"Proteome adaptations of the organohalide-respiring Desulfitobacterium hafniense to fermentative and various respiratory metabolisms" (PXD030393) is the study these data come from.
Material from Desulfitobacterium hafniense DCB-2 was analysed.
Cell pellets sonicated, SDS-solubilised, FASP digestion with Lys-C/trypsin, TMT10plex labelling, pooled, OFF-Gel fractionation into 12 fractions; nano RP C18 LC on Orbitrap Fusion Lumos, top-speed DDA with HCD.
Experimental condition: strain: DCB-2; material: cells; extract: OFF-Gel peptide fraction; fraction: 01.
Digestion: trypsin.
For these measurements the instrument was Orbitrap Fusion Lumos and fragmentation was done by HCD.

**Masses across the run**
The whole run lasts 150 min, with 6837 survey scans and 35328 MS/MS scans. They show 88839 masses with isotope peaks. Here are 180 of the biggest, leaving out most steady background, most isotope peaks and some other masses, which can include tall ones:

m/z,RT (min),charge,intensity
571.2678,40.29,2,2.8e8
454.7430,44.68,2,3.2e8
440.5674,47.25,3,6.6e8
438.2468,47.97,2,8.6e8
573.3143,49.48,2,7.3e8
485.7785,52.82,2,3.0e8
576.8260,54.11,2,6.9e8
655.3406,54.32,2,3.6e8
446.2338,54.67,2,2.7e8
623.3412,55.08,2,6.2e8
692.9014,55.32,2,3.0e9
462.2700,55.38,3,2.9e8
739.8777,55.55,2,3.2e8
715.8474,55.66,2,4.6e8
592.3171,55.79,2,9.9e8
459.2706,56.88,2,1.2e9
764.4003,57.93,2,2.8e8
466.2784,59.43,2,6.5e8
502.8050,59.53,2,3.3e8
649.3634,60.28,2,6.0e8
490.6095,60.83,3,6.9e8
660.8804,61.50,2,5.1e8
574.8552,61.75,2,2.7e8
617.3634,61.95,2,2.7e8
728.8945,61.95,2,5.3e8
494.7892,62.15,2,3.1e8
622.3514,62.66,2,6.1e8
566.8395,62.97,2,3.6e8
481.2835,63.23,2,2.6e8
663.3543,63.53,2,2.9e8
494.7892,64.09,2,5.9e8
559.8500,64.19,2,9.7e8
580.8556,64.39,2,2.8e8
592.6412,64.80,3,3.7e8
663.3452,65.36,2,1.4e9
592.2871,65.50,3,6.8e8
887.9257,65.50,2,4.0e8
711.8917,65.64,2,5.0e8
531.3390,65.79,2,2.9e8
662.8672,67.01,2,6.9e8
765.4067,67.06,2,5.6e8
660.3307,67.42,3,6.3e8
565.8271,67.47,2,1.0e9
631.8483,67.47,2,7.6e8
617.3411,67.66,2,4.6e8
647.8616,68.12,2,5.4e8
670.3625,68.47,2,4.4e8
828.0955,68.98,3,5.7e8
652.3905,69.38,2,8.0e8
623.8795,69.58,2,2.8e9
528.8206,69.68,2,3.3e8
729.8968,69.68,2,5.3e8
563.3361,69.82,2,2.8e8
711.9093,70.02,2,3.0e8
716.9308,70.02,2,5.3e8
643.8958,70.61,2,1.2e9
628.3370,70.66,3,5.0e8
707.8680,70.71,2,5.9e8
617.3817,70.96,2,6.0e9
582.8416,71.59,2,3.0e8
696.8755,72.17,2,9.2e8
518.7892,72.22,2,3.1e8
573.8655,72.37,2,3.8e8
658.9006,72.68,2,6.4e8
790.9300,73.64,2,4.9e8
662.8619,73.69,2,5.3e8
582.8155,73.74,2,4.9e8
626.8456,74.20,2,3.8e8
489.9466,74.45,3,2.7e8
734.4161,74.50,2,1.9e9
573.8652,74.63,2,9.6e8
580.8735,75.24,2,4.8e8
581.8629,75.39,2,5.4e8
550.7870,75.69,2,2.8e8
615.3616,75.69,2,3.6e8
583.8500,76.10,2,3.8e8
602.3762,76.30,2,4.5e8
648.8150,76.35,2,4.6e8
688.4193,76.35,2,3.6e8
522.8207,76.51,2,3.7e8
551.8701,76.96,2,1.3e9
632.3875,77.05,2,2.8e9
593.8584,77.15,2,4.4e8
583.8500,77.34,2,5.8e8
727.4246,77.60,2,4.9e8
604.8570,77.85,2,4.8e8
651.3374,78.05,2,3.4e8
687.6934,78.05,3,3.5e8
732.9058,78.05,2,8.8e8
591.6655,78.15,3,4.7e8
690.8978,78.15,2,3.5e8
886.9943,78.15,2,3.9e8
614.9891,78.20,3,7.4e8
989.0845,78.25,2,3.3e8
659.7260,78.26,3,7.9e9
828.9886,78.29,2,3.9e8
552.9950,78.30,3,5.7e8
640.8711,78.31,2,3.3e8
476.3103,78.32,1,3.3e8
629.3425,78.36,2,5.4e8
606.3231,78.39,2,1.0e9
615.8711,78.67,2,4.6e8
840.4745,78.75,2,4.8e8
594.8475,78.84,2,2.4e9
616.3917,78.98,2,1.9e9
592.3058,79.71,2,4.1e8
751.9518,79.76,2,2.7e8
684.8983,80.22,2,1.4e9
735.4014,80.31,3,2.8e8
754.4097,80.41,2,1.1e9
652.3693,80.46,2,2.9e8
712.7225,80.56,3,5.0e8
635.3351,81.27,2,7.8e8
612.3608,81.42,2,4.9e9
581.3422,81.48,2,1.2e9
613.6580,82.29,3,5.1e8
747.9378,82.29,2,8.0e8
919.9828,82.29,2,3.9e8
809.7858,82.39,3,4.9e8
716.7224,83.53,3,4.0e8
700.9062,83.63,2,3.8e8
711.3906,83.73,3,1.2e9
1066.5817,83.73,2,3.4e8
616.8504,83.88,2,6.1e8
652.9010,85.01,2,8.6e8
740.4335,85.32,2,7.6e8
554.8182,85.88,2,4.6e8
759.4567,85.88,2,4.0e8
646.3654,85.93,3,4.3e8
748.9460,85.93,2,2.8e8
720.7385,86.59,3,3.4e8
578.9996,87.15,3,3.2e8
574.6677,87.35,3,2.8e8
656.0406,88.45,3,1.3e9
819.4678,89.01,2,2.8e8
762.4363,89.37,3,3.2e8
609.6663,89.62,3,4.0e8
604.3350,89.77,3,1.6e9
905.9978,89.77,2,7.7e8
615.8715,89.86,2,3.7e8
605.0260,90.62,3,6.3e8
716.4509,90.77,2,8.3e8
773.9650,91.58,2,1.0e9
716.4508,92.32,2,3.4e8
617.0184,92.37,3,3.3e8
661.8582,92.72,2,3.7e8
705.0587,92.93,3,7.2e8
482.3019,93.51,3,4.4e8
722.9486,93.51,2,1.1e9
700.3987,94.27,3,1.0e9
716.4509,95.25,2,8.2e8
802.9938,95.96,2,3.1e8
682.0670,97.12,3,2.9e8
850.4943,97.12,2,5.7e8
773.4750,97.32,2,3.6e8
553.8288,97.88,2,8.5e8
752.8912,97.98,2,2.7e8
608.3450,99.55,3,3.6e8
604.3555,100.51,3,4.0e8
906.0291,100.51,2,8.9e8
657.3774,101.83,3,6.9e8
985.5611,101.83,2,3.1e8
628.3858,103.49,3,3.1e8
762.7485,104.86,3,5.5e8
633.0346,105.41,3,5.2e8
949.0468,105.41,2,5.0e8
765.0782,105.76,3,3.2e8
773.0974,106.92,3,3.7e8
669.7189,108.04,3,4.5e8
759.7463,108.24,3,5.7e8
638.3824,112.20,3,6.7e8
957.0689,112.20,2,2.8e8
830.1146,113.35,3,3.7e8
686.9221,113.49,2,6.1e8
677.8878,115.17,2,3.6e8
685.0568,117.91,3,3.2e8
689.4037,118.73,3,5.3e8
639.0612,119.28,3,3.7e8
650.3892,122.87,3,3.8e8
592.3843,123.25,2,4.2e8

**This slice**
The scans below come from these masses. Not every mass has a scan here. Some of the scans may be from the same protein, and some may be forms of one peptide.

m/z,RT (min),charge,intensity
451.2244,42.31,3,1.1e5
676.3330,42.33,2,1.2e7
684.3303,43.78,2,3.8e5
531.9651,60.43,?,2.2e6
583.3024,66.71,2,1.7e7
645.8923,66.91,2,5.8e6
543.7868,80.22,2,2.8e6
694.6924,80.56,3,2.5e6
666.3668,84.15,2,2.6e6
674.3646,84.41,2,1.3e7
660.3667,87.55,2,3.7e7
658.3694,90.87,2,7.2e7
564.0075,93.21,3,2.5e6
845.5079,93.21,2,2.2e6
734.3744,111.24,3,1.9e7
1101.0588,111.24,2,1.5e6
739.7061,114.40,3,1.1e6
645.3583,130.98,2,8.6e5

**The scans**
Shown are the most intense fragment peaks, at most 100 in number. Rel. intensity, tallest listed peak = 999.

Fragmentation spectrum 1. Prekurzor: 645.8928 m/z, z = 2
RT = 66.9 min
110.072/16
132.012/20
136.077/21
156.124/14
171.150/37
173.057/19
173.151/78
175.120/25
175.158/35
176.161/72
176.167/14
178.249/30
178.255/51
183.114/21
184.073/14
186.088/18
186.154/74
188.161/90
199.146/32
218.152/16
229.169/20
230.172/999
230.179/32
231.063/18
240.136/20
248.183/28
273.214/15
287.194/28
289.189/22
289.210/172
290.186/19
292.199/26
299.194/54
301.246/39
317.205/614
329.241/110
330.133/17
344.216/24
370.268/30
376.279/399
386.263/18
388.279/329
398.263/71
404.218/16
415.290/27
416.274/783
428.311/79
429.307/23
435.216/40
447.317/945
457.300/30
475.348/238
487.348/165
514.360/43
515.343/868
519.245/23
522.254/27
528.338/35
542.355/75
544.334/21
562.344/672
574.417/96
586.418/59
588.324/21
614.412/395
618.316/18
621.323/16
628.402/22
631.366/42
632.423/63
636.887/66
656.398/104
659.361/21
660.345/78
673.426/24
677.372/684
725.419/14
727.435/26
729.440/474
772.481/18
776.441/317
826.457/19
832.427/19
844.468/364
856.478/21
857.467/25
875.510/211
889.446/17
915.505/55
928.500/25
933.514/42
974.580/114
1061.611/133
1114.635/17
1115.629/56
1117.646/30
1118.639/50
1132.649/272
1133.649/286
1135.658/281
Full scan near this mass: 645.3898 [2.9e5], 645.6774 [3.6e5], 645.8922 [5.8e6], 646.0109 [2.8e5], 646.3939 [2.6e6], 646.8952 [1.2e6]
Best match: [+229.1629]-SVVVN[+0.9840]DAK[+229.1629]
Certainty: almost certain, 99%
Alternatives: nothing close
From: Sulfite reductase, dissimilatory-type beta subunit (Dhaf_0253, B8G0Q2)
Fragment annotation: {"y1": 376.28, "y2": 447.32, "y3": 562.34, "y4": 677.37, "y5": 776.44, "y6": 875.51, "y7": 974.58, "b1": 317.21, "b2": 416.27, "b3": 515.34, "b4": 614.41, "b5": 729.44, "b6": 844.47, "b7": 915.51, "y2-H2O": 429.31, "y3-H2O": 544.33, "y4-H2O": 659.36, "y4-NH3": 660.35, "b2-H2O": 398.26, "b6-H2O": 826.46, "a1": 289.21, "a2": 388.28, "a3": 487.35, "a4": 586.42, "prec-H2O²⁺": 636.89, "int. VV-CO": 171.15, "int. VV": 199.15, "int. N[+0.9840]D": 231.06, "int. VN[+0.9840]D": 330.13, "cleaved tag": 230.17}

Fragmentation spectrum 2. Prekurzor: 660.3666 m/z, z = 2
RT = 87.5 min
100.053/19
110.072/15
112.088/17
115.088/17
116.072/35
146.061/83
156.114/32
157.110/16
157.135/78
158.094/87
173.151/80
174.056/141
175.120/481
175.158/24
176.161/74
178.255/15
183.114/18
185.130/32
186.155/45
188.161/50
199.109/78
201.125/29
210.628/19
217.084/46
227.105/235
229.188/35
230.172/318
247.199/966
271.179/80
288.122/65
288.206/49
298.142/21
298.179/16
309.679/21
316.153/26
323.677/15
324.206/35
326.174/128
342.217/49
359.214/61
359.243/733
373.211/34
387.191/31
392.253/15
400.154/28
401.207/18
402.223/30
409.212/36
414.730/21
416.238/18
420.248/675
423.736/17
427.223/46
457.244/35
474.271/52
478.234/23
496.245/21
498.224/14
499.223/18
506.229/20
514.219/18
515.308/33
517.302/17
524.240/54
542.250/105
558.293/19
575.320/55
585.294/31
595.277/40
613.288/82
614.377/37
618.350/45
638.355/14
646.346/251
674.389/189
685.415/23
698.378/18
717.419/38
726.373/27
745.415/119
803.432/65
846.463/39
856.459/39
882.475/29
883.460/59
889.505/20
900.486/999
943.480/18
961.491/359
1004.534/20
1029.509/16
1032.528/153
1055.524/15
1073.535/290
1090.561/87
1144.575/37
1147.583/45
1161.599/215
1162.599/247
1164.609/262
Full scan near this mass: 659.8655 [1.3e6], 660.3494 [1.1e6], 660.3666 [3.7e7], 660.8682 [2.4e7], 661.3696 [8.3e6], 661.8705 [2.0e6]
Best match: [+229.1629]-W[+3.9949]PEVTDAIR
Certainty: highly likely, 90%
Alternatives: nothing close
From: Sulfite reductase, dissimilatory-type beta subunit (Dhaf_0253, B8G0Q2)
Fragment annotation: {"y1": 175.12, "y2": 288.21, "y3": 359.24, "y4": 474.27, "y5": 575.32, "y6": 674.39, "y7": 803.43, "y7²⁺": 402.22, "y8": 900.49, "b1": 420.25, "b2": 517.30, "b3": 646.35, "b4": 745.42, "b5": 846.46, "b6": 961.49, "b7": 1032.53, "y1-H2O": 157.11, "y1-NH3": 158.09, "y2-NH3": 271.18, "y3-NH3": 342.22, "y4-NH3": 457.24, "y5-NH3": 558.29, "y8-H2O": 882.48, "y8-NH3": 883.46, "b6-H2O": 943.48, "a1": 392.25, "a3": 618.35, "a4": 717.42, "a7": 1004.53, "int. AI-CO": 157.14, "int. VT-H2O": 183.11, "int. AI": 185.13, "int. PE-CO": 199.11, "int. VT": 201.13, "int. TD": 217.08, "int. PE": 227.11, "int. TDA": 288.12, "int. VTD-H2O": 298.14, "int. VTD": 316.15, "int. PEV": 326.17, "int. VTDA": 387.19, "int. TDAI": 401.21, "int. PEVT": 427.22, "int. PEVTD": 542.25, "int. PEVTDA": 613.29, "R-NH3 immonium": 112.09, "cleaved tag": 230.17}

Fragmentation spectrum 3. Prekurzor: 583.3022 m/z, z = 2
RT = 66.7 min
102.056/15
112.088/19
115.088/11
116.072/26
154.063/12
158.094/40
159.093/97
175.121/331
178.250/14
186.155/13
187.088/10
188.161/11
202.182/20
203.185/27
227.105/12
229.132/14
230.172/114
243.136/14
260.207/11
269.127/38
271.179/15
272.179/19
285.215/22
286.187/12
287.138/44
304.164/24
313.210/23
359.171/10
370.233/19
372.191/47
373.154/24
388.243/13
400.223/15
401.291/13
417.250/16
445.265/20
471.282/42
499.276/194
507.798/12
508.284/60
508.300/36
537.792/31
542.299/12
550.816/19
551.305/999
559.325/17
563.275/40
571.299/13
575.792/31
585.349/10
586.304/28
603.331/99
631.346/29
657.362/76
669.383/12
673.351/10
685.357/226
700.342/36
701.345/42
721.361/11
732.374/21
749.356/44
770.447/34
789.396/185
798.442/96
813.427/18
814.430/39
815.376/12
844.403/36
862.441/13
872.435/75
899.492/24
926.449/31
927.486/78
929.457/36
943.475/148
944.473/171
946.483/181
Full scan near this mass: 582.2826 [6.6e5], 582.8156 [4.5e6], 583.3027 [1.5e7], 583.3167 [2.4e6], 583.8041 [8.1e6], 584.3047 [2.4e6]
Best match: [+229.1629]-M[+15.9949]GEWIER
Certainty: almost certain, 99%
Alternatives: nothing close
From: Sulfite reductase, dissimilatory-type beta subunit (Dhaf_0253, B8G0Q2)
Fragment annotation: {"y1": 175.12, "y2": 304.16, "y3": 417.25, "y4": 603.33, "y5": 732.37, "y6": 789.40, "b3": 563.28, "b4": 749.36, "b5": 862.44, "y1-NH3": 158.09, "y2-NH3": 287.14, "y3-NH3": 400.22, "y4-NH3": 586.30, "b2-CH4SO": 370.23, "b3-CH4SO": 499.28, "b4-CH4SO": 685.36, "b5-CH4SO": 798.44, "b6-CH4SO": 927.49, "a4": 721.36, "prec-CH4SO²⁺": 551.31, "int. GEW": 373.15, "E immonium": 102.06, "R-NH3 immonium": 112.09, "W immonium": 159.09, "cleaved tag": 230.17}

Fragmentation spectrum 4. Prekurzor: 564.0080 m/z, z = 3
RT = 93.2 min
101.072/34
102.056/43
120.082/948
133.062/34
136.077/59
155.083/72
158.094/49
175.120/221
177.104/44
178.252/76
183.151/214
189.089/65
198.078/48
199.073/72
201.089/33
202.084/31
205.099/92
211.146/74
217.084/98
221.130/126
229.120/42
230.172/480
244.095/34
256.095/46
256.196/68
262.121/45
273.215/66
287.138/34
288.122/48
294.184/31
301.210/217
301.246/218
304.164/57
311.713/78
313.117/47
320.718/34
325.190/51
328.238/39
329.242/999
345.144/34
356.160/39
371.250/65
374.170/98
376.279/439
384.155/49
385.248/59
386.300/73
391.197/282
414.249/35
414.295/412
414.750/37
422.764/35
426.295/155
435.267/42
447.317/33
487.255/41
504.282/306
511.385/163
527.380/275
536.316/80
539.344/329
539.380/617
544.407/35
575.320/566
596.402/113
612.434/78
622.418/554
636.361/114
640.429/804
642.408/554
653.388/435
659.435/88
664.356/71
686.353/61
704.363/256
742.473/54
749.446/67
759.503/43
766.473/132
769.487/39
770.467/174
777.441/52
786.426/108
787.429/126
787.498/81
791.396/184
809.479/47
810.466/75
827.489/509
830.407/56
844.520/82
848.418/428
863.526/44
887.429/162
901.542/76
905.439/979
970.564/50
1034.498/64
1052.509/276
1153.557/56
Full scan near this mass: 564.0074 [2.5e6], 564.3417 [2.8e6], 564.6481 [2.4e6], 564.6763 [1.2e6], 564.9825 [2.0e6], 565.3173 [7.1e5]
Best match: [+229.1629]-AILDQGPLNYK[+229.1629]
Certainty: almost certain, 99%
Alternatives: nothing close
From: Sulfite reductase, dissimilatory-type beta subunit (Dhaf_0253, B8G0Q2)
Fragment annotation: {"y1": 376.28, "y2": 539.34, "y3": 653.39, "y4": 766.47, "y5": 863.53, "b1": 301.21, "b2": 414.30, "b3": 527.38, "b4": 642.41, "b5": 770.47, "b6": 827.49, "y3-NH3": 636.36, "y4-NH3": 749.45, "b6-H2O": 809.48, "b6-NH3": 810.47, "a1": 273.22, "a2": 386.30, "a5": 742.47, "int. PLN": 325.19, "Q immonium": 101.07, "Y immonium": 136.08, "cleaved tag": 230.17}

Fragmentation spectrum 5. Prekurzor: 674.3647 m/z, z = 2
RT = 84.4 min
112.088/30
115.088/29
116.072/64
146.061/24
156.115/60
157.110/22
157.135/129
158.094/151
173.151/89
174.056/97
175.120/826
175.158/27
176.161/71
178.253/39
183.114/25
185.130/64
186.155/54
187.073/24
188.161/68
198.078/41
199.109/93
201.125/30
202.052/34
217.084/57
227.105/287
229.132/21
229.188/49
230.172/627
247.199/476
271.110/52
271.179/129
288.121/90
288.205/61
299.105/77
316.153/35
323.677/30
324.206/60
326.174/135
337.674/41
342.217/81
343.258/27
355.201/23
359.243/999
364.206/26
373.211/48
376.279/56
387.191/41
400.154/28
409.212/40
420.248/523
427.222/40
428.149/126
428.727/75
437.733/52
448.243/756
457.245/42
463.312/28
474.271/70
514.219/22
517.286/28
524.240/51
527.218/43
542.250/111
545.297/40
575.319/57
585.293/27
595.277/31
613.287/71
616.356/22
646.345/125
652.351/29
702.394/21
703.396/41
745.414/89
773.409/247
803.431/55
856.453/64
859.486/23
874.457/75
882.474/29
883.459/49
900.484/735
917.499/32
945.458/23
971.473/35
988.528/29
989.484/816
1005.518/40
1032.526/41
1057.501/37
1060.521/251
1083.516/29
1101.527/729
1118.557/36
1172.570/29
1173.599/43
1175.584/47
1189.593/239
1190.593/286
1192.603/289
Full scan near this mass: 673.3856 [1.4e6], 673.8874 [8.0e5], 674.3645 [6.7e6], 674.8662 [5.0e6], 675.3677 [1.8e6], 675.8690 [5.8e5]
Compared with scan 2, this peptide measures about 28.00 Da heavier. Shared peaks include scan 2's y1, y2, y3, y4, y5, y7 and y8. Moved by the same mass: scan 2's b1 to 448.24, b2 to 545.30, b4 to 773.41, b5 to 874.46, b6 to 989.48.
Best match: [+229.1629]-W[+31.9898]PEVTDAIR
Certainty: highly likely, 90%
Alternatives: nothing close
From: Sulfite reductase, dissimilatory-type beta subunit (Dhaf_0253, B8G0Q2)
Fragment annotation: {"y1": 175.12, "y2": 288.21, "y3": 359.24, "y4": 474.27, "y5": 575.32, "y7": 803.43, "y8": 900.48, "b1": 448.24, "b2": 545.30, "b4": 773.41, "b5": 874.46, "b6": 989.48, "b7": 1060.52, "b8": 1173.60, "y1-H2O": 157.11, "y1-NH3": 158.09, "y2-NH3": 271.18, "y3-NH3": 342.22, "y4-NH3": 457.25, "y8-H2O": 882.47, "y8-NH3": 883.46, "b5-H2O": 856.45, "b6-H2O": 971.47, "a1": 420.25, "a3": 646.35, "a4": 745.41, "a7": 1032.53, "int. AI-CO": 157.14, "int. VT-H2O": 183.11, "int. AI": 185.13, "int. DA": 187.07, "int. PE-CO": 199.11, "int. VT": 201.13, "int. TD": 217.08, "int. PE": 227.11, "int. TDA": 288.12, "int. VTD": 316.15, "int. PEV": 326.17, "int. VTDA": 387.19, "int. PEVT": 427.22, "int. PEVTD": 542.25, "int. PEVTDA": 613.29, "R-NH3 immonium": 112.09, "cleaved tag": 230.17}

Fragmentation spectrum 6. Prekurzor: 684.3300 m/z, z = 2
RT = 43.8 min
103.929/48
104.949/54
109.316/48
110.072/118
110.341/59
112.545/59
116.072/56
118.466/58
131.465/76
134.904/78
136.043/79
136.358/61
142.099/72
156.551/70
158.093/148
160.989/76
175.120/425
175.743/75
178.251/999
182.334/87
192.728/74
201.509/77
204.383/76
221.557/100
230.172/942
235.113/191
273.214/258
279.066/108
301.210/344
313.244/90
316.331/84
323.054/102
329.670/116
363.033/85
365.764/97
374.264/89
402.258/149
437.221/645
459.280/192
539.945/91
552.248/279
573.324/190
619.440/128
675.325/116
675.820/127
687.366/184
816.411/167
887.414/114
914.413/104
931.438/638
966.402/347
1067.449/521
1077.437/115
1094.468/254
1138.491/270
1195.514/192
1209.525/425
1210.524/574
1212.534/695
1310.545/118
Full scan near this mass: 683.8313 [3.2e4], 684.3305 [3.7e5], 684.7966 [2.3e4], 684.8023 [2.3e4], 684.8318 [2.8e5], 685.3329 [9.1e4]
Best match: [+229.1629]-ATGNNEDM[+31.9898]VR
Certainty: highly likely, 90%
Alternatives: nothing close
From: Inner-membrane translocator (Dhaf_1946, B8FR71)
Fragment annotation: {"y1": 175.12, "y3": 437.22, "y4": 552.25, "y8": 966.40, "y9": 1067.45, "b1": 301.21, "b2": 402.26, "b3": 459.28, "b4": 573.32, "b5": 687.37, "b6": 816.41, "b7": 931.44, "b8": 1094.47, "y1-NH3": 158.09, "b7-NH3": 914.41, "b8-NH3": 1077.44, "a1": 273.21, "a2": 374.26, "prec-H2O²⁺": 675.33, "prec-NH3²⁺": 675.82, "int. DM[+31.9898]": 279.07, "cleaved tag": 230.17}

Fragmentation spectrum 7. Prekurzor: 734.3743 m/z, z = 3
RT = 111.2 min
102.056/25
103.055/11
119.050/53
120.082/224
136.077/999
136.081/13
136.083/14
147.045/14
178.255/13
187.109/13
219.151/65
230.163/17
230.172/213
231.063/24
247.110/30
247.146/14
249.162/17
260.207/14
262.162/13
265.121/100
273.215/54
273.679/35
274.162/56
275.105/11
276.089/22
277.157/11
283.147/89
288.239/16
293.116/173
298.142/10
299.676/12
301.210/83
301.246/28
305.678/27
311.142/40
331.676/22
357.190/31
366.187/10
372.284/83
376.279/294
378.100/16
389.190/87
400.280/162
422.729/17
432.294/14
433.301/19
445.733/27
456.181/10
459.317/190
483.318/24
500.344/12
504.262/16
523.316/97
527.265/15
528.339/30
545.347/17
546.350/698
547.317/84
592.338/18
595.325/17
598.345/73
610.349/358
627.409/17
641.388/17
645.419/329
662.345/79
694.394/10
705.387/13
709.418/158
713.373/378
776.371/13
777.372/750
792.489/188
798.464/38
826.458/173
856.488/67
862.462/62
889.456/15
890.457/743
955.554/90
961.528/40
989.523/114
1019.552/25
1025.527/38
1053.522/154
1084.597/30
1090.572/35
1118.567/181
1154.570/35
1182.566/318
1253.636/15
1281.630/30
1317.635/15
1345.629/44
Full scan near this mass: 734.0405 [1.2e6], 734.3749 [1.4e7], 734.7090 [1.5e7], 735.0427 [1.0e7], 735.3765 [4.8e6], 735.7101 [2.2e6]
Best match: [+229.1629]-AVM[+15.9949]DDLYEYFVSM[+15.9949]K[+229.1629]
Certainty: almost certain, 99%
Alternatives: nothing close
From: Sulfite reductase, dissimilatory-type beta subunit (Dhaf_0253, B8G0Q2)
Fragment annotation: {"y1": 376.28, "y2": 523.32, "y2²⁺": 262.16, "y3": 610.35, "y3²⁺": 305.68, "y4": 709.42, "y5": 856.49, "y6": 1019.55, "b1": 301.21, "b2": 400.28, "b3": 547.32, "b4": 662.35, "b5": 777.37, "b6": 890.46, "b7": 1053.52, "b8": 1182.57, "b9": 1345.63, "y2-CH4SO": 459.32, "y2-CH4SO²⁺": 230.16, "y3-CH4SO": 546.35, "y3-H2O": 592.34, "y3-CH4SO²⁺": 273.68, "y4-CH4SO": 645.42, "y5-CH4SO": 792.49, "y6-CH4SO": 955.55, "y7-CH4SO": 1084.60, "b3-CH4SO": 483.32, "b4-CH4SO": 598.35, "b5-CH4SO": 713.37, "b6-CH4SO": 826.46, "b7-CH4SO": 989.52, "b8-CH4SO": 1118.57, "b9-CH4SO": 1281.63, "a1": 273.22, "a2": 372.28, "a6": 862.46, "a7": 1025.53, "a8": 1154.57, "a9": 1317.64, "int. VS": 187.11, "int. FV-CO": 219.15, "int. DD": 231.06, "int. FV": 247.15, "int. LY-CO": 249.16, "int. YE-CO": 265.12, "int. YE-H2O": 275.11, "int. LY": 277.16, "int. YF-CO": 283.15, "int. YE": 293.12, "int. YF": 311.14, "int. M[+15.9949]DD": 378.10, "int. YEY": 456.18, "E immonium": 102.06, "F immonium": 120.08, "Y immonium": 136.08, "cleaved tag": 230.17}

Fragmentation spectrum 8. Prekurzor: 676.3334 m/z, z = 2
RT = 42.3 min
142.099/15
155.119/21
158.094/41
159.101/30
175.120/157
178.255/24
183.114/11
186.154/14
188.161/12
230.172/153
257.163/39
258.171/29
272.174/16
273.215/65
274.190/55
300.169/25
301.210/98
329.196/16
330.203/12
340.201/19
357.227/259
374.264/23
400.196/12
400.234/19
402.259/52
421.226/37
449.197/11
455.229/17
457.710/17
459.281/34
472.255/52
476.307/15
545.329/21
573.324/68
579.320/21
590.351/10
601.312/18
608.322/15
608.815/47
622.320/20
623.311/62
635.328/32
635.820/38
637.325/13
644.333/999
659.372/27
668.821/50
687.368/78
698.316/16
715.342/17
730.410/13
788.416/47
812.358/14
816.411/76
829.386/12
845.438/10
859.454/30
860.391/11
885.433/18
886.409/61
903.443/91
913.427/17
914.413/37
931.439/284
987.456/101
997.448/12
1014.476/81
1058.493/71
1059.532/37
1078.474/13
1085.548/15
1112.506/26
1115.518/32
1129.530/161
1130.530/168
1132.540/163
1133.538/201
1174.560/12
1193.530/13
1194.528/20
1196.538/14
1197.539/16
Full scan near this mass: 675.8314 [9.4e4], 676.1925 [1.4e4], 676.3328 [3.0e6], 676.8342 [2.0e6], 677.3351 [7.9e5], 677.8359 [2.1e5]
Relative to scan 6, this peptide measures about 15.99 Da lighter. Recurring here: that scan's b1, b2, b3, b4, b5, b6, b7 and y1. Moved by the same mass: that scan's b8 to 1078.47, y3 to 421.23.
Best match: [+229.1629]-ATGNNEDM[+15.9949]VR
Certainty: almost certain, 99%
Alternatives: nothing close
From: Inner-membrane translocator (Dhaf_1946, B8FR71)
Fragment annotation: {"y1": 175.12, "y2": 274.19, "y3": 421.23, "b1": 301.21, "b2": 402.26, "b3": 459.28, "b4": 573.32, "b5": 687.37, "b6": 816.41, "b7": 931.44, "b8": 1078.47, "y1-NH3": 158.09, "y2-NH3": 257.16, "y3-CH4SO": 357.23, "y4-CH4SO": 472.26, "y6-CH4SO": 715.34, "y7-CH4SO": 829.39, "y8-CH4SO": 886.41, "y9-CH4SO": 987.46, "b7-H2O": 913.43, "b7-NH3": 914.41, "b8-CH4SO": 1014.48, "a1": 273.22, "a2": 374.26, "a4": 545.33, "a5": 659.37, "a6": 788.42, "a7": 903.44, "prec-CH4SO²⁺": 644.33, "cleaved tag": 230.17}

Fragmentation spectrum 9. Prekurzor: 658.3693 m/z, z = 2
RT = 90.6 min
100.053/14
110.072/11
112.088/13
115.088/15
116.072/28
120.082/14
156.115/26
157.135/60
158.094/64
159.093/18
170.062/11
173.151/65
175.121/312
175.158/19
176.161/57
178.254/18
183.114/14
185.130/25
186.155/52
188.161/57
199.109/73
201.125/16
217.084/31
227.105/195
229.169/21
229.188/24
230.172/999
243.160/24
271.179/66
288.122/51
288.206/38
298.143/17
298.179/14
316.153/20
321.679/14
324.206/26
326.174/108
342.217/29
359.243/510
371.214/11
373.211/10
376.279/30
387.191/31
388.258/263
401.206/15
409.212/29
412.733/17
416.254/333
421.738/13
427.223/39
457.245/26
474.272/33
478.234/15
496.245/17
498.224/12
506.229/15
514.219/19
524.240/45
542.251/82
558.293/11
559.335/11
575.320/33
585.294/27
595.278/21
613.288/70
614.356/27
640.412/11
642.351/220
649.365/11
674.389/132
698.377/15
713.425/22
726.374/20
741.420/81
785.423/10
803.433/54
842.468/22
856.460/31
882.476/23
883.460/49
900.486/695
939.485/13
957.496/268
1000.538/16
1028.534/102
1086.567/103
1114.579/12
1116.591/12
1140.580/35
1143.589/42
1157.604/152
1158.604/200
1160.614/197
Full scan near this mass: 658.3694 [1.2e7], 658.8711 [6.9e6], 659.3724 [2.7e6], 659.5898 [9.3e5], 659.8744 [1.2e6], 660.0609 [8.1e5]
Against scan 2, the neutral mass is about 3.99 Da lighter. Shared peaks include scan 2's y1, y2, y3, y4, y5, y6, y7 and y8. Moved by the same mass: scan 2's b1 to 416.25, b3 to 642.35, b4 to 741.42, b5 to 842.47, b6 to 957.50.
Best match: [+229.1629]-WPEVTDAIR
Certainty: almost certain, 99%
Alternatives: nothing close
From: Sulfite reductase, dissimilatory-type beta subunit (Dhaf_0253, B8G0Q2)
Fragment annotation: {"y1": 175.12, "y2": 288.21, "y3": 359.24, "y4": 474.27, "y5": 575.32, "y6": 674.39, "y7": 803.43, "y8": 900.49, "b1": 416.25, "b3": 642.35, "b4": 741.42, "b5": 842.47, "b6": 957.50, "b7": 1028.53, "y1-NH3": 158.09, "y2-NH3": 271.18, "y3-NH3": 342.22, "y4-NH3": 457.25, "y5-NH3": 558.29, "y7-H2O": 785.42, "y8-H2O": 882.48, "y8-NH3": 883.46, "b6-H2O": 939.49, "a1": 388.26, "a3": 614.36, "a4": 713.43, "a7": 1000.54, "prec-H2O²⁺": 649.37, "int. AI-CO": 157.14, "int. VT-H2O": 183.11, "int. AI": 185.13, "int. PE-CO": 199.11, "int. VT": 201.13, "int. TD": 217.08, "int. PE": 227.11, "int. TDA": 288.12, "int. VTD-H2O": 298.14, "int. VTD": 316.15, "int. PEV": 326.17, "int. VTDA": 387.19, "int. TDAI": 401.21, "int. PEVT": 427.22, "int. PEVTD": 542.25, "int. PEVTDA": 613.29, "R-NH3 immonium": 112.09, "W immonium": 159.09, "cleaved tag": 230.17}

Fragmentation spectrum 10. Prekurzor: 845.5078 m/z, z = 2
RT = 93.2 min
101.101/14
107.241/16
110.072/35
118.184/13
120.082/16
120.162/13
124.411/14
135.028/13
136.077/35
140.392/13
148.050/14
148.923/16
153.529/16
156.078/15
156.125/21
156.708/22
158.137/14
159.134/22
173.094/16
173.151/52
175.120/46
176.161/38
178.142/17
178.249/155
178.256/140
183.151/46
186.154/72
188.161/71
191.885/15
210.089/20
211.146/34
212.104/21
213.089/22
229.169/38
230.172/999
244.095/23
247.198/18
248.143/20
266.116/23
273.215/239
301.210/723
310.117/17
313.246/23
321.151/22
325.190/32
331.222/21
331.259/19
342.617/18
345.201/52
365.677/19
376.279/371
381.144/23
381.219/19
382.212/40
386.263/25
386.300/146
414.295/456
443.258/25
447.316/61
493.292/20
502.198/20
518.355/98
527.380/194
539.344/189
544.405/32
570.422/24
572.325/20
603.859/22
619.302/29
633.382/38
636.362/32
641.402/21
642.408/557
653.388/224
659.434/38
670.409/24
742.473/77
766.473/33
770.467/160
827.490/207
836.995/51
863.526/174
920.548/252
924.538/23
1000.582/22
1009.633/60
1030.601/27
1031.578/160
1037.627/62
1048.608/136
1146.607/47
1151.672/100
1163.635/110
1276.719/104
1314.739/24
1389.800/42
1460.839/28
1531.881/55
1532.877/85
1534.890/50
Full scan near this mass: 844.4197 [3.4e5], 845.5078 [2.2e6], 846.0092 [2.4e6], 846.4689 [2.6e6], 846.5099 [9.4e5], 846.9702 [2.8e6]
Same neutral mass as scan 4, in a different charge state and at about the same time. Recurring here: scan 4's b4, b5, b6, y1, y2, y3, y4 and y5.
Best match: [+229.1629]-AILDQGPLNYK[+229.1629]
Certainty: almost certain, 99%
Alternatives: nothing close
From: Sulfite reductase, dissimilatory-type beta subunit (Dhaf_0253, B8G0Q2)
Fragment annotation: {"y1": 376.28, "y2": 539.34, "y3": 653.39, "y4": 766.47, "y5": 863.53, "y6": 920.55, "y7": 1048.61, "y8": 1163.64, "y9": 1276.72, "y10": 1389.80, "b1": 301.21, "b2": 414.30, "b3": 527.38, "b4": 642.41, "b5": 770.47, "b6": 827.49, "b7": 924.54, "b8": 1037.63, "b9": 1151.67, "b10": 1314.74, "y3-NH3": 636.36, "y7-NH3": 1031.58, "y8-NH3": 1146.61, "a1": 273.22, "a2": 386.30, "a5": 742.47, "a8": 1009.63, "prec-NH3²⁺": 837.00, "int. PL-CO": 183.15, "int. PL": 211.15, "int. DQ": 244.10, "int. PLN": 325.19, "int. GPLN": 382.21, "Y immonium": 136.08, "cleaved tag": 230.17}

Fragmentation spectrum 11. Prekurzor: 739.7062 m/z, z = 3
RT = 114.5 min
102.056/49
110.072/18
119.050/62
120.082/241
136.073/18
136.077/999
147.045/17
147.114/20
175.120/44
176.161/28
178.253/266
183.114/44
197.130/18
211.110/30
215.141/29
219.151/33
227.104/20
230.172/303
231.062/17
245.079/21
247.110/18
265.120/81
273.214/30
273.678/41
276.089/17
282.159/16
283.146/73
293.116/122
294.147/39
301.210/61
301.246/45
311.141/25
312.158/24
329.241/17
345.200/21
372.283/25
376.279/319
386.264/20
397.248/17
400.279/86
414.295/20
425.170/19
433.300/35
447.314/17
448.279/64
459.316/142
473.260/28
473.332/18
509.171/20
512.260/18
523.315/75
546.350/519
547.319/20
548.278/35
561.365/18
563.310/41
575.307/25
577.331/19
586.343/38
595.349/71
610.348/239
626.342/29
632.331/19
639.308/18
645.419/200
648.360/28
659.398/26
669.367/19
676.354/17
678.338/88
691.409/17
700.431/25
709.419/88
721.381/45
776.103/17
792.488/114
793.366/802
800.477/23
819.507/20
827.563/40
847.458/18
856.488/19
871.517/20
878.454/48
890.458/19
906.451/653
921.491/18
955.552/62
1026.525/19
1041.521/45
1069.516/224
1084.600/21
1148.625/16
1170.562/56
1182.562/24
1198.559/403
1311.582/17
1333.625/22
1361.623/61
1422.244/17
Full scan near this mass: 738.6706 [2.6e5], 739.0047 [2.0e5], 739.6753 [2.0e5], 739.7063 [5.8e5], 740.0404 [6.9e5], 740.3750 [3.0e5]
Compared with scan 7, the neutral mass is about 16.00 Da heavier. The peaks in common include that scan's b1, b2, y1, y2, y3, y4 and y5. Shifted by that mass: that scan's b3 to 563.31, b4 to 678.34, b5 to 793.37, b6 to 906.45, b7 to 1069.52.
Best match: [+229.1629]-AVM[+31.9898]DDLYEYFVSM[+15.9949]K[+229.1629]
Certainty: highly likely, 90%
Alternatives: nothing close
From: Sulfite reductase, dissimilatory-type beta subunit (Dhaf_0253, B8G0Q2)
Fragment annotation: {"y1": 376.28, "y2": 523.32, "y3": 610.35, "y4": 709.42, "y5": 856.49, "b1": 301.21, "b2": 400.28, "b3": 563.31, "b4": 678.34, "b5": 793.37, "b6": 906.45, "b7": 1069.52, "b8": 1198.56, "b9": 1361.62, "y2-CH4SO": 459.32, "y3-CH4SO": 546.35, "y4-CH4SO": 645.42, "y4-H2O": 691.41, "y5-CH4SO": 792.49, "y6-CH4SO": 955.55, "y7-CH4SO": 1084.60, "a1": 273.21, "a2": 372.28, "a6": 878.45, "a7": 1041.52, "a8": 1170.56, "a9": 1333.63, "int. DD": 231.06, "int. YE-CO": 265.12, "int. YF-CO": 283.15, "int. YE": 293.12, "int. YF": 311.14, "E immonium": 102.06, "F immonium": 120.08, "Y immonium": 136.08, "cleaved tag": 230.17}

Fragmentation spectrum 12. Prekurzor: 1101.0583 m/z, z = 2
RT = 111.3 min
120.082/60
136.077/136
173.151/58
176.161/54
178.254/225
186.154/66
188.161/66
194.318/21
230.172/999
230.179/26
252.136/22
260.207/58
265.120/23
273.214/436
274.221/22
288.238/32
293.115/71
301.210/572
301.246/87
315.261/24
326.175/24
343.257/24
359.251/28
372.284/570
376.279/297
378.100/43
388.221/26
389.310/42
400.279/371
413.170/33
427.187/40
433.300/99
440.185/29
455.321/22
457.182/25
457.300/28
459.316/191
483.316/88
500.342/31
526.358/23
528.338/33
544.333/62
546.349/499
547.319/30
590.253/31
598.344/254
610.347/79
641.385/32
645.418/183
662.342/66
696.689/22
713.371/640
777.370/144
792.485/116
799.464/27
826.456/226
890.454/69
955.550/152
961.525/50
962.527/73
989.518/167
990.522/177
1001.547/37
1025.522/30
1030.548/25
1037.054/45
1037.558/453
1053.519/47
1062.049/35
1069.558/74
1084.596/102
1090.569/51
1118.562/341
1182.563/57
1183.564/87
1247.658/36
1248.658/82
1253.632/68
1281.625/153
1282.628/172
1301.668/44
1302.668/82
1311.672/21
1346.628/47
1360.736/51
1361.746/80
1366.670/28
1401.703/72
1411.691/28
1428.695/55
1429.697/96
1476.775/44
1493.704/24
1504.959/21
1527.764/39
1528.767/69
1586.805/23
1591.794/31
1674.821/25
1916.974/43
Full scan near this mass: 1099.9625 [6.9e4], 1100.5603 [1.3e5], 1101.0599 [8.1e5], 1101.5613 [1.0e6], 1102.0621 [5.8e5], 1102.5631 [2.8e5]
The same neutral mass as scan 7, at another charge and at about the same time. The peaks in common include that scan's b3, b4, b5, b6, b7, b8, y1 and y3.
Best match: [+229.1629]-AVM[+15.9949]DDLYEYFVSM[+15.9949]K[+229.1629]
Certainty: almost certain, 99%
Alternatives: nothing close
From: Sulfite reductase, dissimilatory-type beta subunit (Dhaf_0253, B8G0Q2)
Fragment annotation: {"y1": 376.28, "y3": 610.35, "b1": 301.21, "b2": 400.28, "b3": 547.32, "b4": 662.34, "b5": 777.37, "b6": 890.45, "b7": 1053.52, "b8": 1182.56, "y1-NH3": 359.25, "y2-CH4SO": 459.32, "y3-CH4SO": 546.35, "y4-CH4SO": 645.42, "y5-CH4SO": 792.49, "y6-CH4SO": 955.55, "y6-H2O": 1001.55, "y7-CH4SO": 1084.60, "y8-CH4SO": 1247.66, "y9-CH4SO": 1360.74, "b3-CH4SO": 483.32, "b4-CH4SO": 598.34, "b5-CH4SO": 713.37, "b6-CH4SO": 826.46, "b7-CH4SO": 989.52, "b8-CH4SO": 1118.56, "b9-CH4SO": 1281.63, "b10-CH4SO": 1428.70, "b11-CH4SO": 1527.76, "a1": 273.21, "a2": 372.28, "a7": 1025.52, "int. M[+15.9949]DD": 378.10, "int. EYF": 440.19, "F immonium": 120.08, "Y immonium": 136.08, "cleaved tag": 230.17, "b7-CH4SO 13C": 990.52, "b9-CH4SO 13C": 1282.63, "y9-CH4SO 13C": 1361.75, "b11-CH4SO 13C": 1528.77}

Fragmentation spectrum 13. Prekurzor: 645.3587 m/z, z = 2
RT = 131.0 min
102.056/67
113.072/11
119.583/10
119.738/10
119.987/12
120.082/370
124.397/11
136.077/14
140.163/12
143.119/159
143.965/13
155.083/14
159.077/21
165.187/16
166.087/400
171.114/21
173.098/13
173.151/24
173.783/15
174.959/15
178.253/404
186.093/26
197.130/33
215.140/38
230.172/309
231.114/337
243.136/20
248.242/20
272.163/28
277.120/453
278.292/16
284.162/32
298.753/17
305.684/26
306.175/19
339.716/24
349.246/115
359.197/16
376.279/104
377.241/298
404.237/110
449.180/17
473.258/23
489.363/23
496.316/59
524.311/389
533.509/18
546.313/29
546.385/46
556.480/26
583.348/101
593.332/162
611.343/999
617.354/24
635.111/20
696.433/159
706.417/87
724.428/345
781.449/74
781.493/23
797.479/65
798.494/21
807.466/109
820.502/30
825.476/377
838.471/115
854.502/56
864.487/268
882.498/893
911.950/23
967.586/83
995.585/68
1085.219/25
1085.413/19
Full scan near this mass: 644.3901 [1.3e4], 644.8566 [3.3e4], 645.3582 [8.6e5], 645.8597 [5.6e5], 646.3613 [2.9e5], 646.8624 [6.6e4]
Best match: [+229.1629]-FFSLTGIEF
Certainty: almost certain, 99%
Alternatives: nothing close
From: Sulfite reductase, dissimilatory-type beta subunit (Dhaf_0253, B8G0Q2)
Fragment annotation: {"y1": 166.09, "b1": 377.24, "b2": 524.31, "b3": 611.34, "b4": 724.43, "b5": 825.48, "b6": 882.50, "b7": 995.59, "y2-H2O": 277.12, "b3-H2O": 593.33, "b4-H2O": 706.42, "b5-H2O": 807.47, "b6-H2O": 864.49, "a1": 349.25, "a2": 496.32, "a3": 583.35, "a4": 696.43, "a5": 797.48, "a6": 854.50, "a7": 967.59, "int. GI-CO": 143.12, "int. TG": 159.08, "int. GI": 171.11, "int. LT-H2O": 197.13, "int. LT": 215.14, "int. IE": 243.14, "int. LTG": 272.16, "int. SLTG": 359.20, "E immonium": 102.06, "F immonium": 120.08, "cleaved tag": 230.17}

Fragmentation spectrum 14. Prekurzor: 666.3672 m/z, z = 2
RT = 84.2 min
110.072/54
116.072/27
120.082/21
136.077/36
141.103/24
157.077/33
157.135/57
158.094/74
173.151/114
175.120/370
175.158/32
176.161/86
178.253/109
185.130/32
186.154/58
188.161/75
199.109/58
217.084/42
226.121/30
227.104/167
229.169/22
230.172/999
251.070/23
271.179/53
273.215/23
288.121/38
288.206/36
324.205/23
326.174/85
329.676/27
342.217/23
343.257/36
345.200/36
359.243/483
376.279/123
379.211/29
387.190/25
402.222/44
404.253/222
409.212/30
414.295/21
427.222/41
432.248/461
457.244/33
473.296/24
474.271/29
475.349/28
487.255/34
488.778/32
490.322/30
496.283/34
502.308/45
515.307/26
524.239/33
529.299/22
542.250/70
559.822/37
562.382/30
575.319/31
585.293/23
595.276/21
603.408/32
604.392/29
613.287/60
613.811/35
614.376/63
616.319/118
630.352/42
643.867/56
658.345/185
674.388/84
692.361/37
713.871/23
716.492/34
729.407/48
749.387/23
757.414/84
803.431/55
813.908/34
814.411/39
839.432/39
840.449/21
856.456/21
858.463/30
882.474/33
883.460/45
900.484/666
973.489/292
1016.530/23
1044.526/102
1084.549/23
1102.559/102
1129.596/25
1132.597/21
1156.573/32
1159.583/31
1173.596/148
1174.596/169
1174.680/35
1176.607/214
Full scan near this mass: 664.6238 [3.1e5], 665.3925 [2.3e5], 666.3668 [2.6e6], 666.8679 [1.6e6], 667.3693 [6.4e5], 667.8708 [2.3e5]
Against scan 9, the neutral mass is about 16.00 Da heavier. Recurring here: that scan's y1, y2, y3, y4, y5, y6, y7 and y8. Moved by the same mass: scan 9's b1 to 432.25, b3 to 658.35, b4 to 757.41, b5 to 858.46, b6 to 973.49.
Best match: [+229.1629]-W[+15.9949]PEVTDAIR
Certainty: highly likely, 90%
Alternatives: nothing close
From: Sulfite reductase, dissimilatory-type beta subunit (Dhaf_0253, B8G0Q2)
Fragment annotation: {"y1": 175.12, "y2": 288.21, "y3": 359.24, "y4": 474.27, "y5": 575.32, "y6": 674.39, "y7": 803.43, "y7²⁺": 402.22, "y8": 900.48, "b1": 432.25, "b2": 529.30, "b3": 658.35, "b4": 757.41, "b5": 858.46, "b6": 973.49, "b7": 1044.53, "y1-NH3": 158.09, "y2-NH3": 271.18, "y3-NH3": 342.22, "y4-NH3": 457.24, "y8-H2O": 882.47, "y8-NH3": 883.46, "b5-H2O": 840.45, "a1": 404.25, "a3": 630.35, "a7": 1016.53, "int. AI-CO": 157.14, "int. AI": 185.13, "int. PE-CO": 199.11, "int. TD": 217.08, "int. PE": 227.10, "int. TDA": 288.12, "int. PEV": 326.17, "int. VTDA": 387.19, "int. PEVT": 427.22, "int. PEVTD": 542.25, "int. PEVTDA": 613.29, "cleaved tag": 230.17}

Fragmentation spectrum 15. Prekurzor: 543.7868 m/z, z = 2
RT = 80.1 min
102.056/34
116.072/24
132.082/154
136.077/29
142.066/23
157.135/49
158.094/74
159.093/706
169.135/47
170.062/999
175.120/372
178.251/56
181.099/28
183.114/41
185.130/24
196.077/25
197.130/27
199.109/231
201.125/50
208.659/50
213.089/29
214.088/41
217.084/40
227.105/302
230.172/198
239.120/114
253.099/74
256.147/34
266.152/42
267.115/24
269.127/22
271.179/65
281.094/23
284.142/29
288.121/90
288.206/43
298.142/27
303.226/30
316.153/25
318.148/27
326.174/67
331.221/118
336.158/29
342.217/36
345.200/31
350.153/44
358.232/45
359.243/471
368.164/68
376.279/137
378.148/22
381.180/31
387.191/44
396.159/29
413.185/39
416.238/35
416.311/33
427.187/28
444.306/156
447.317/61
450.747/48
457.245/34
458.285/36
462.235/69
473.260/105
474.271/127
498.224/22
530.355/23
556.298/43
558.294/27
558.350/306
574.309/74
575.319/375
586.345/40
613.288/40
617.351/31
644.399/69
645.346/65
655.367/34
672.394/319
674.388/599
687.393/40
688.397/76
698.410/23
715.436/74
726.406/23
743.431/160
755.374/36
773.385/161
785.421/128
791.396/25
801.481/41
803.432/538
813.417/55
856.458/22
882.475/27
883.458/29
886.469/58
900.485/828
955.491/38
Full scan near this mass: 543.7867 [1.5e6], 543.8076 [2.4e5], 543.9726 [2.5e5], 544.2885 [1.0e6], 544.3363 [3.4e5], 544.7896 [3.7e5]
Relative to scan 9, this peptide measures about 229.16 Da lighter. Shared peaks include that scan's y1, y2, y3, y4, y5, y6, y7 and y8. Shifted by that mass: that scan's b3 to 413.19.
Best match: WPEVTDAIR
Certainty: almost certain, 99%
Alternatives: nothing close
From: Sulfite reductase, dissimilatory-type beta subunit (Dhaf_0253, B8G0Q2)
Fragment annotation: {"y1": 175.12, "y2": 288.21, "y3": 359.24, "y4": 474.27, "y5": 575.32, "y6": 674.39, "y7": 803.43, "y8": 900.49, "y8²⁺": 450.75, "b2": 284.14, "b3": 413.19, "y1-NH3": 158.09, "y2-NH3": 271.18, "y3-NH3": 342.22, "y4-NH3": 457.25, "y5-NH3": 558.29, "y7-H2O": 785.42, "y8-H2O": 882.48, "y8-NH3": 883.46, "a2": 256.15, "int. AI-CO": 157.14, "int. VT-H2O": 183.11, "int. AI": 185.13, "int. PE-CO": 199.11, "int. VT": 201.13, "int. TD": 217.08, "int. PE": 227.11, "int. TDA": 288.12, "int. VTD-H2O": 298.14, "int. VTD": 316.15, "int. PEV": 326.17, "int. VTDA": 387.19, "int. PEVTDA": 613.29, "E immonium": 102.06, "W immonium": 159.09}

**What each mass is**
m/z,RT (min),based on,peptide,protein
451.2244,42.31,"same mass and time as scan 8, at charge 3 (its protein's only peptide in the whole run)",[+229.1629]-ATGNNEDM[+15.9949]VR,Inner-membrane translocator (B8FR71) (rests on one peptide)
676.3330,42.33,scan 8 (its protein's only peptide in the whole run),[+229.1629]-ATGNNEDM[+15.9949]VR,Inner-membrane translocator (B8FR71) (rests on one peptide)
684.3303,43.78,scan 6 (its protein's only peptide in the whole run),[+229.1629]-ATGNNEDM[+31.9898]VR,Inner-membrane translocator (B8FR71) (rests on one peptide)
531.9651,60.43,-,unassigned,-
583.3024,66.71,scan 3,[+229.1629]-M[+15.9949]GEWIER,"Sulfite reductase, dissimilatory-type beta subunit (B8G0Q2)"
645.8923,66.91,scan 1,[+229.1629]-SVVVN[+0.9840]DAK[+229.1629],"Sulfite reductase, dissimilatory-type beta subunit (B8G0Q2)"
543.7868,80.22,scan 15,WPEVTDAIR,"Sulfite reductase, dissimilatory-type beta subunit (B8G0Q2)"
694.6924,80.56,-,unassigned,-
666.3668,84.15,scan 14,[+229.1629]-W[+15.9949]PEVTDAIR,"Sulfite reductase, dissimilatory-type beta subunit (B8G0Q2)"
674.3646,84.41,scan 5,[+229.1629]-W[+31.9898]PEVTDAIR,"Sulfite reductase, dissimilatory-type beta subunit (B8G0Q2)"
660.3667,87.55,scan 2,[+229.1629]-W[+3.9949]PEVTDAIR,"Sulfite reductase, dissimilatory-type beta subunit (B8G0Q2)"
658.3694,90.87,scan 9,[+229.1629]-WPEVTDAIR,"Sulfite reductase, dissimilatory-type beta subunit (B8G0Q2)"
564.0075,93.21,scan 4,[+229.1629]-AILDQGPLNYK[+229.1629],"Sulfite reductase, dissimilatory-type beta subunit (B8G0Q2)"
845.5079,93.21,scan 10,[+229.1629]-AILDQGPLNYK[+229.1629],"Sulfite reductase, dissimilatory-type beta subunit (B8G0Q2)"
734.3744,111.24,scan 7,[+229.1629]-AVM[+15.9949]DDLYEYFVSM[+15.9949]K[+229.1629],"Sulfite reductase, dissimilatory-type beta subunit (B8G0Q2)"
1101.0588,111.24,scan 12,[+229.1629]-AVM[+15.9949]DDLYEYFVSM[+15.9949]K[+229.1629],"Sulfite reductase, dissimilatory-type beta subunit (B8G0Q2)"
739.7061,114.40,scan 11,[+229.1629]-AVM[+31.9898]DDLYEYFVSM[+15.9949]K[+229.1629],"Sulfite reductase, dissimilatory-type beta subunit (B8G0Q2)"
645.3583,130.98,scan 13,[+229.1629]-FFSLTGIEF,"Sulfite reductase, dissimilatory-type beta subunit (B8G0Q2)"

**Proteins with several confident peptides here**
- Scans 1, 2, 3, 4, 5, 7, 9, 10, 11, 12, 13, 14 and 15: 6 peptides of Sulfite reductase, dissimilatory-type beta subunit (Dhaf_0253, B8G0Q2). These scans cover residues 2-12, 142-155, 222-229, 285-293, 309-315 and 321-329 of its 352 residues.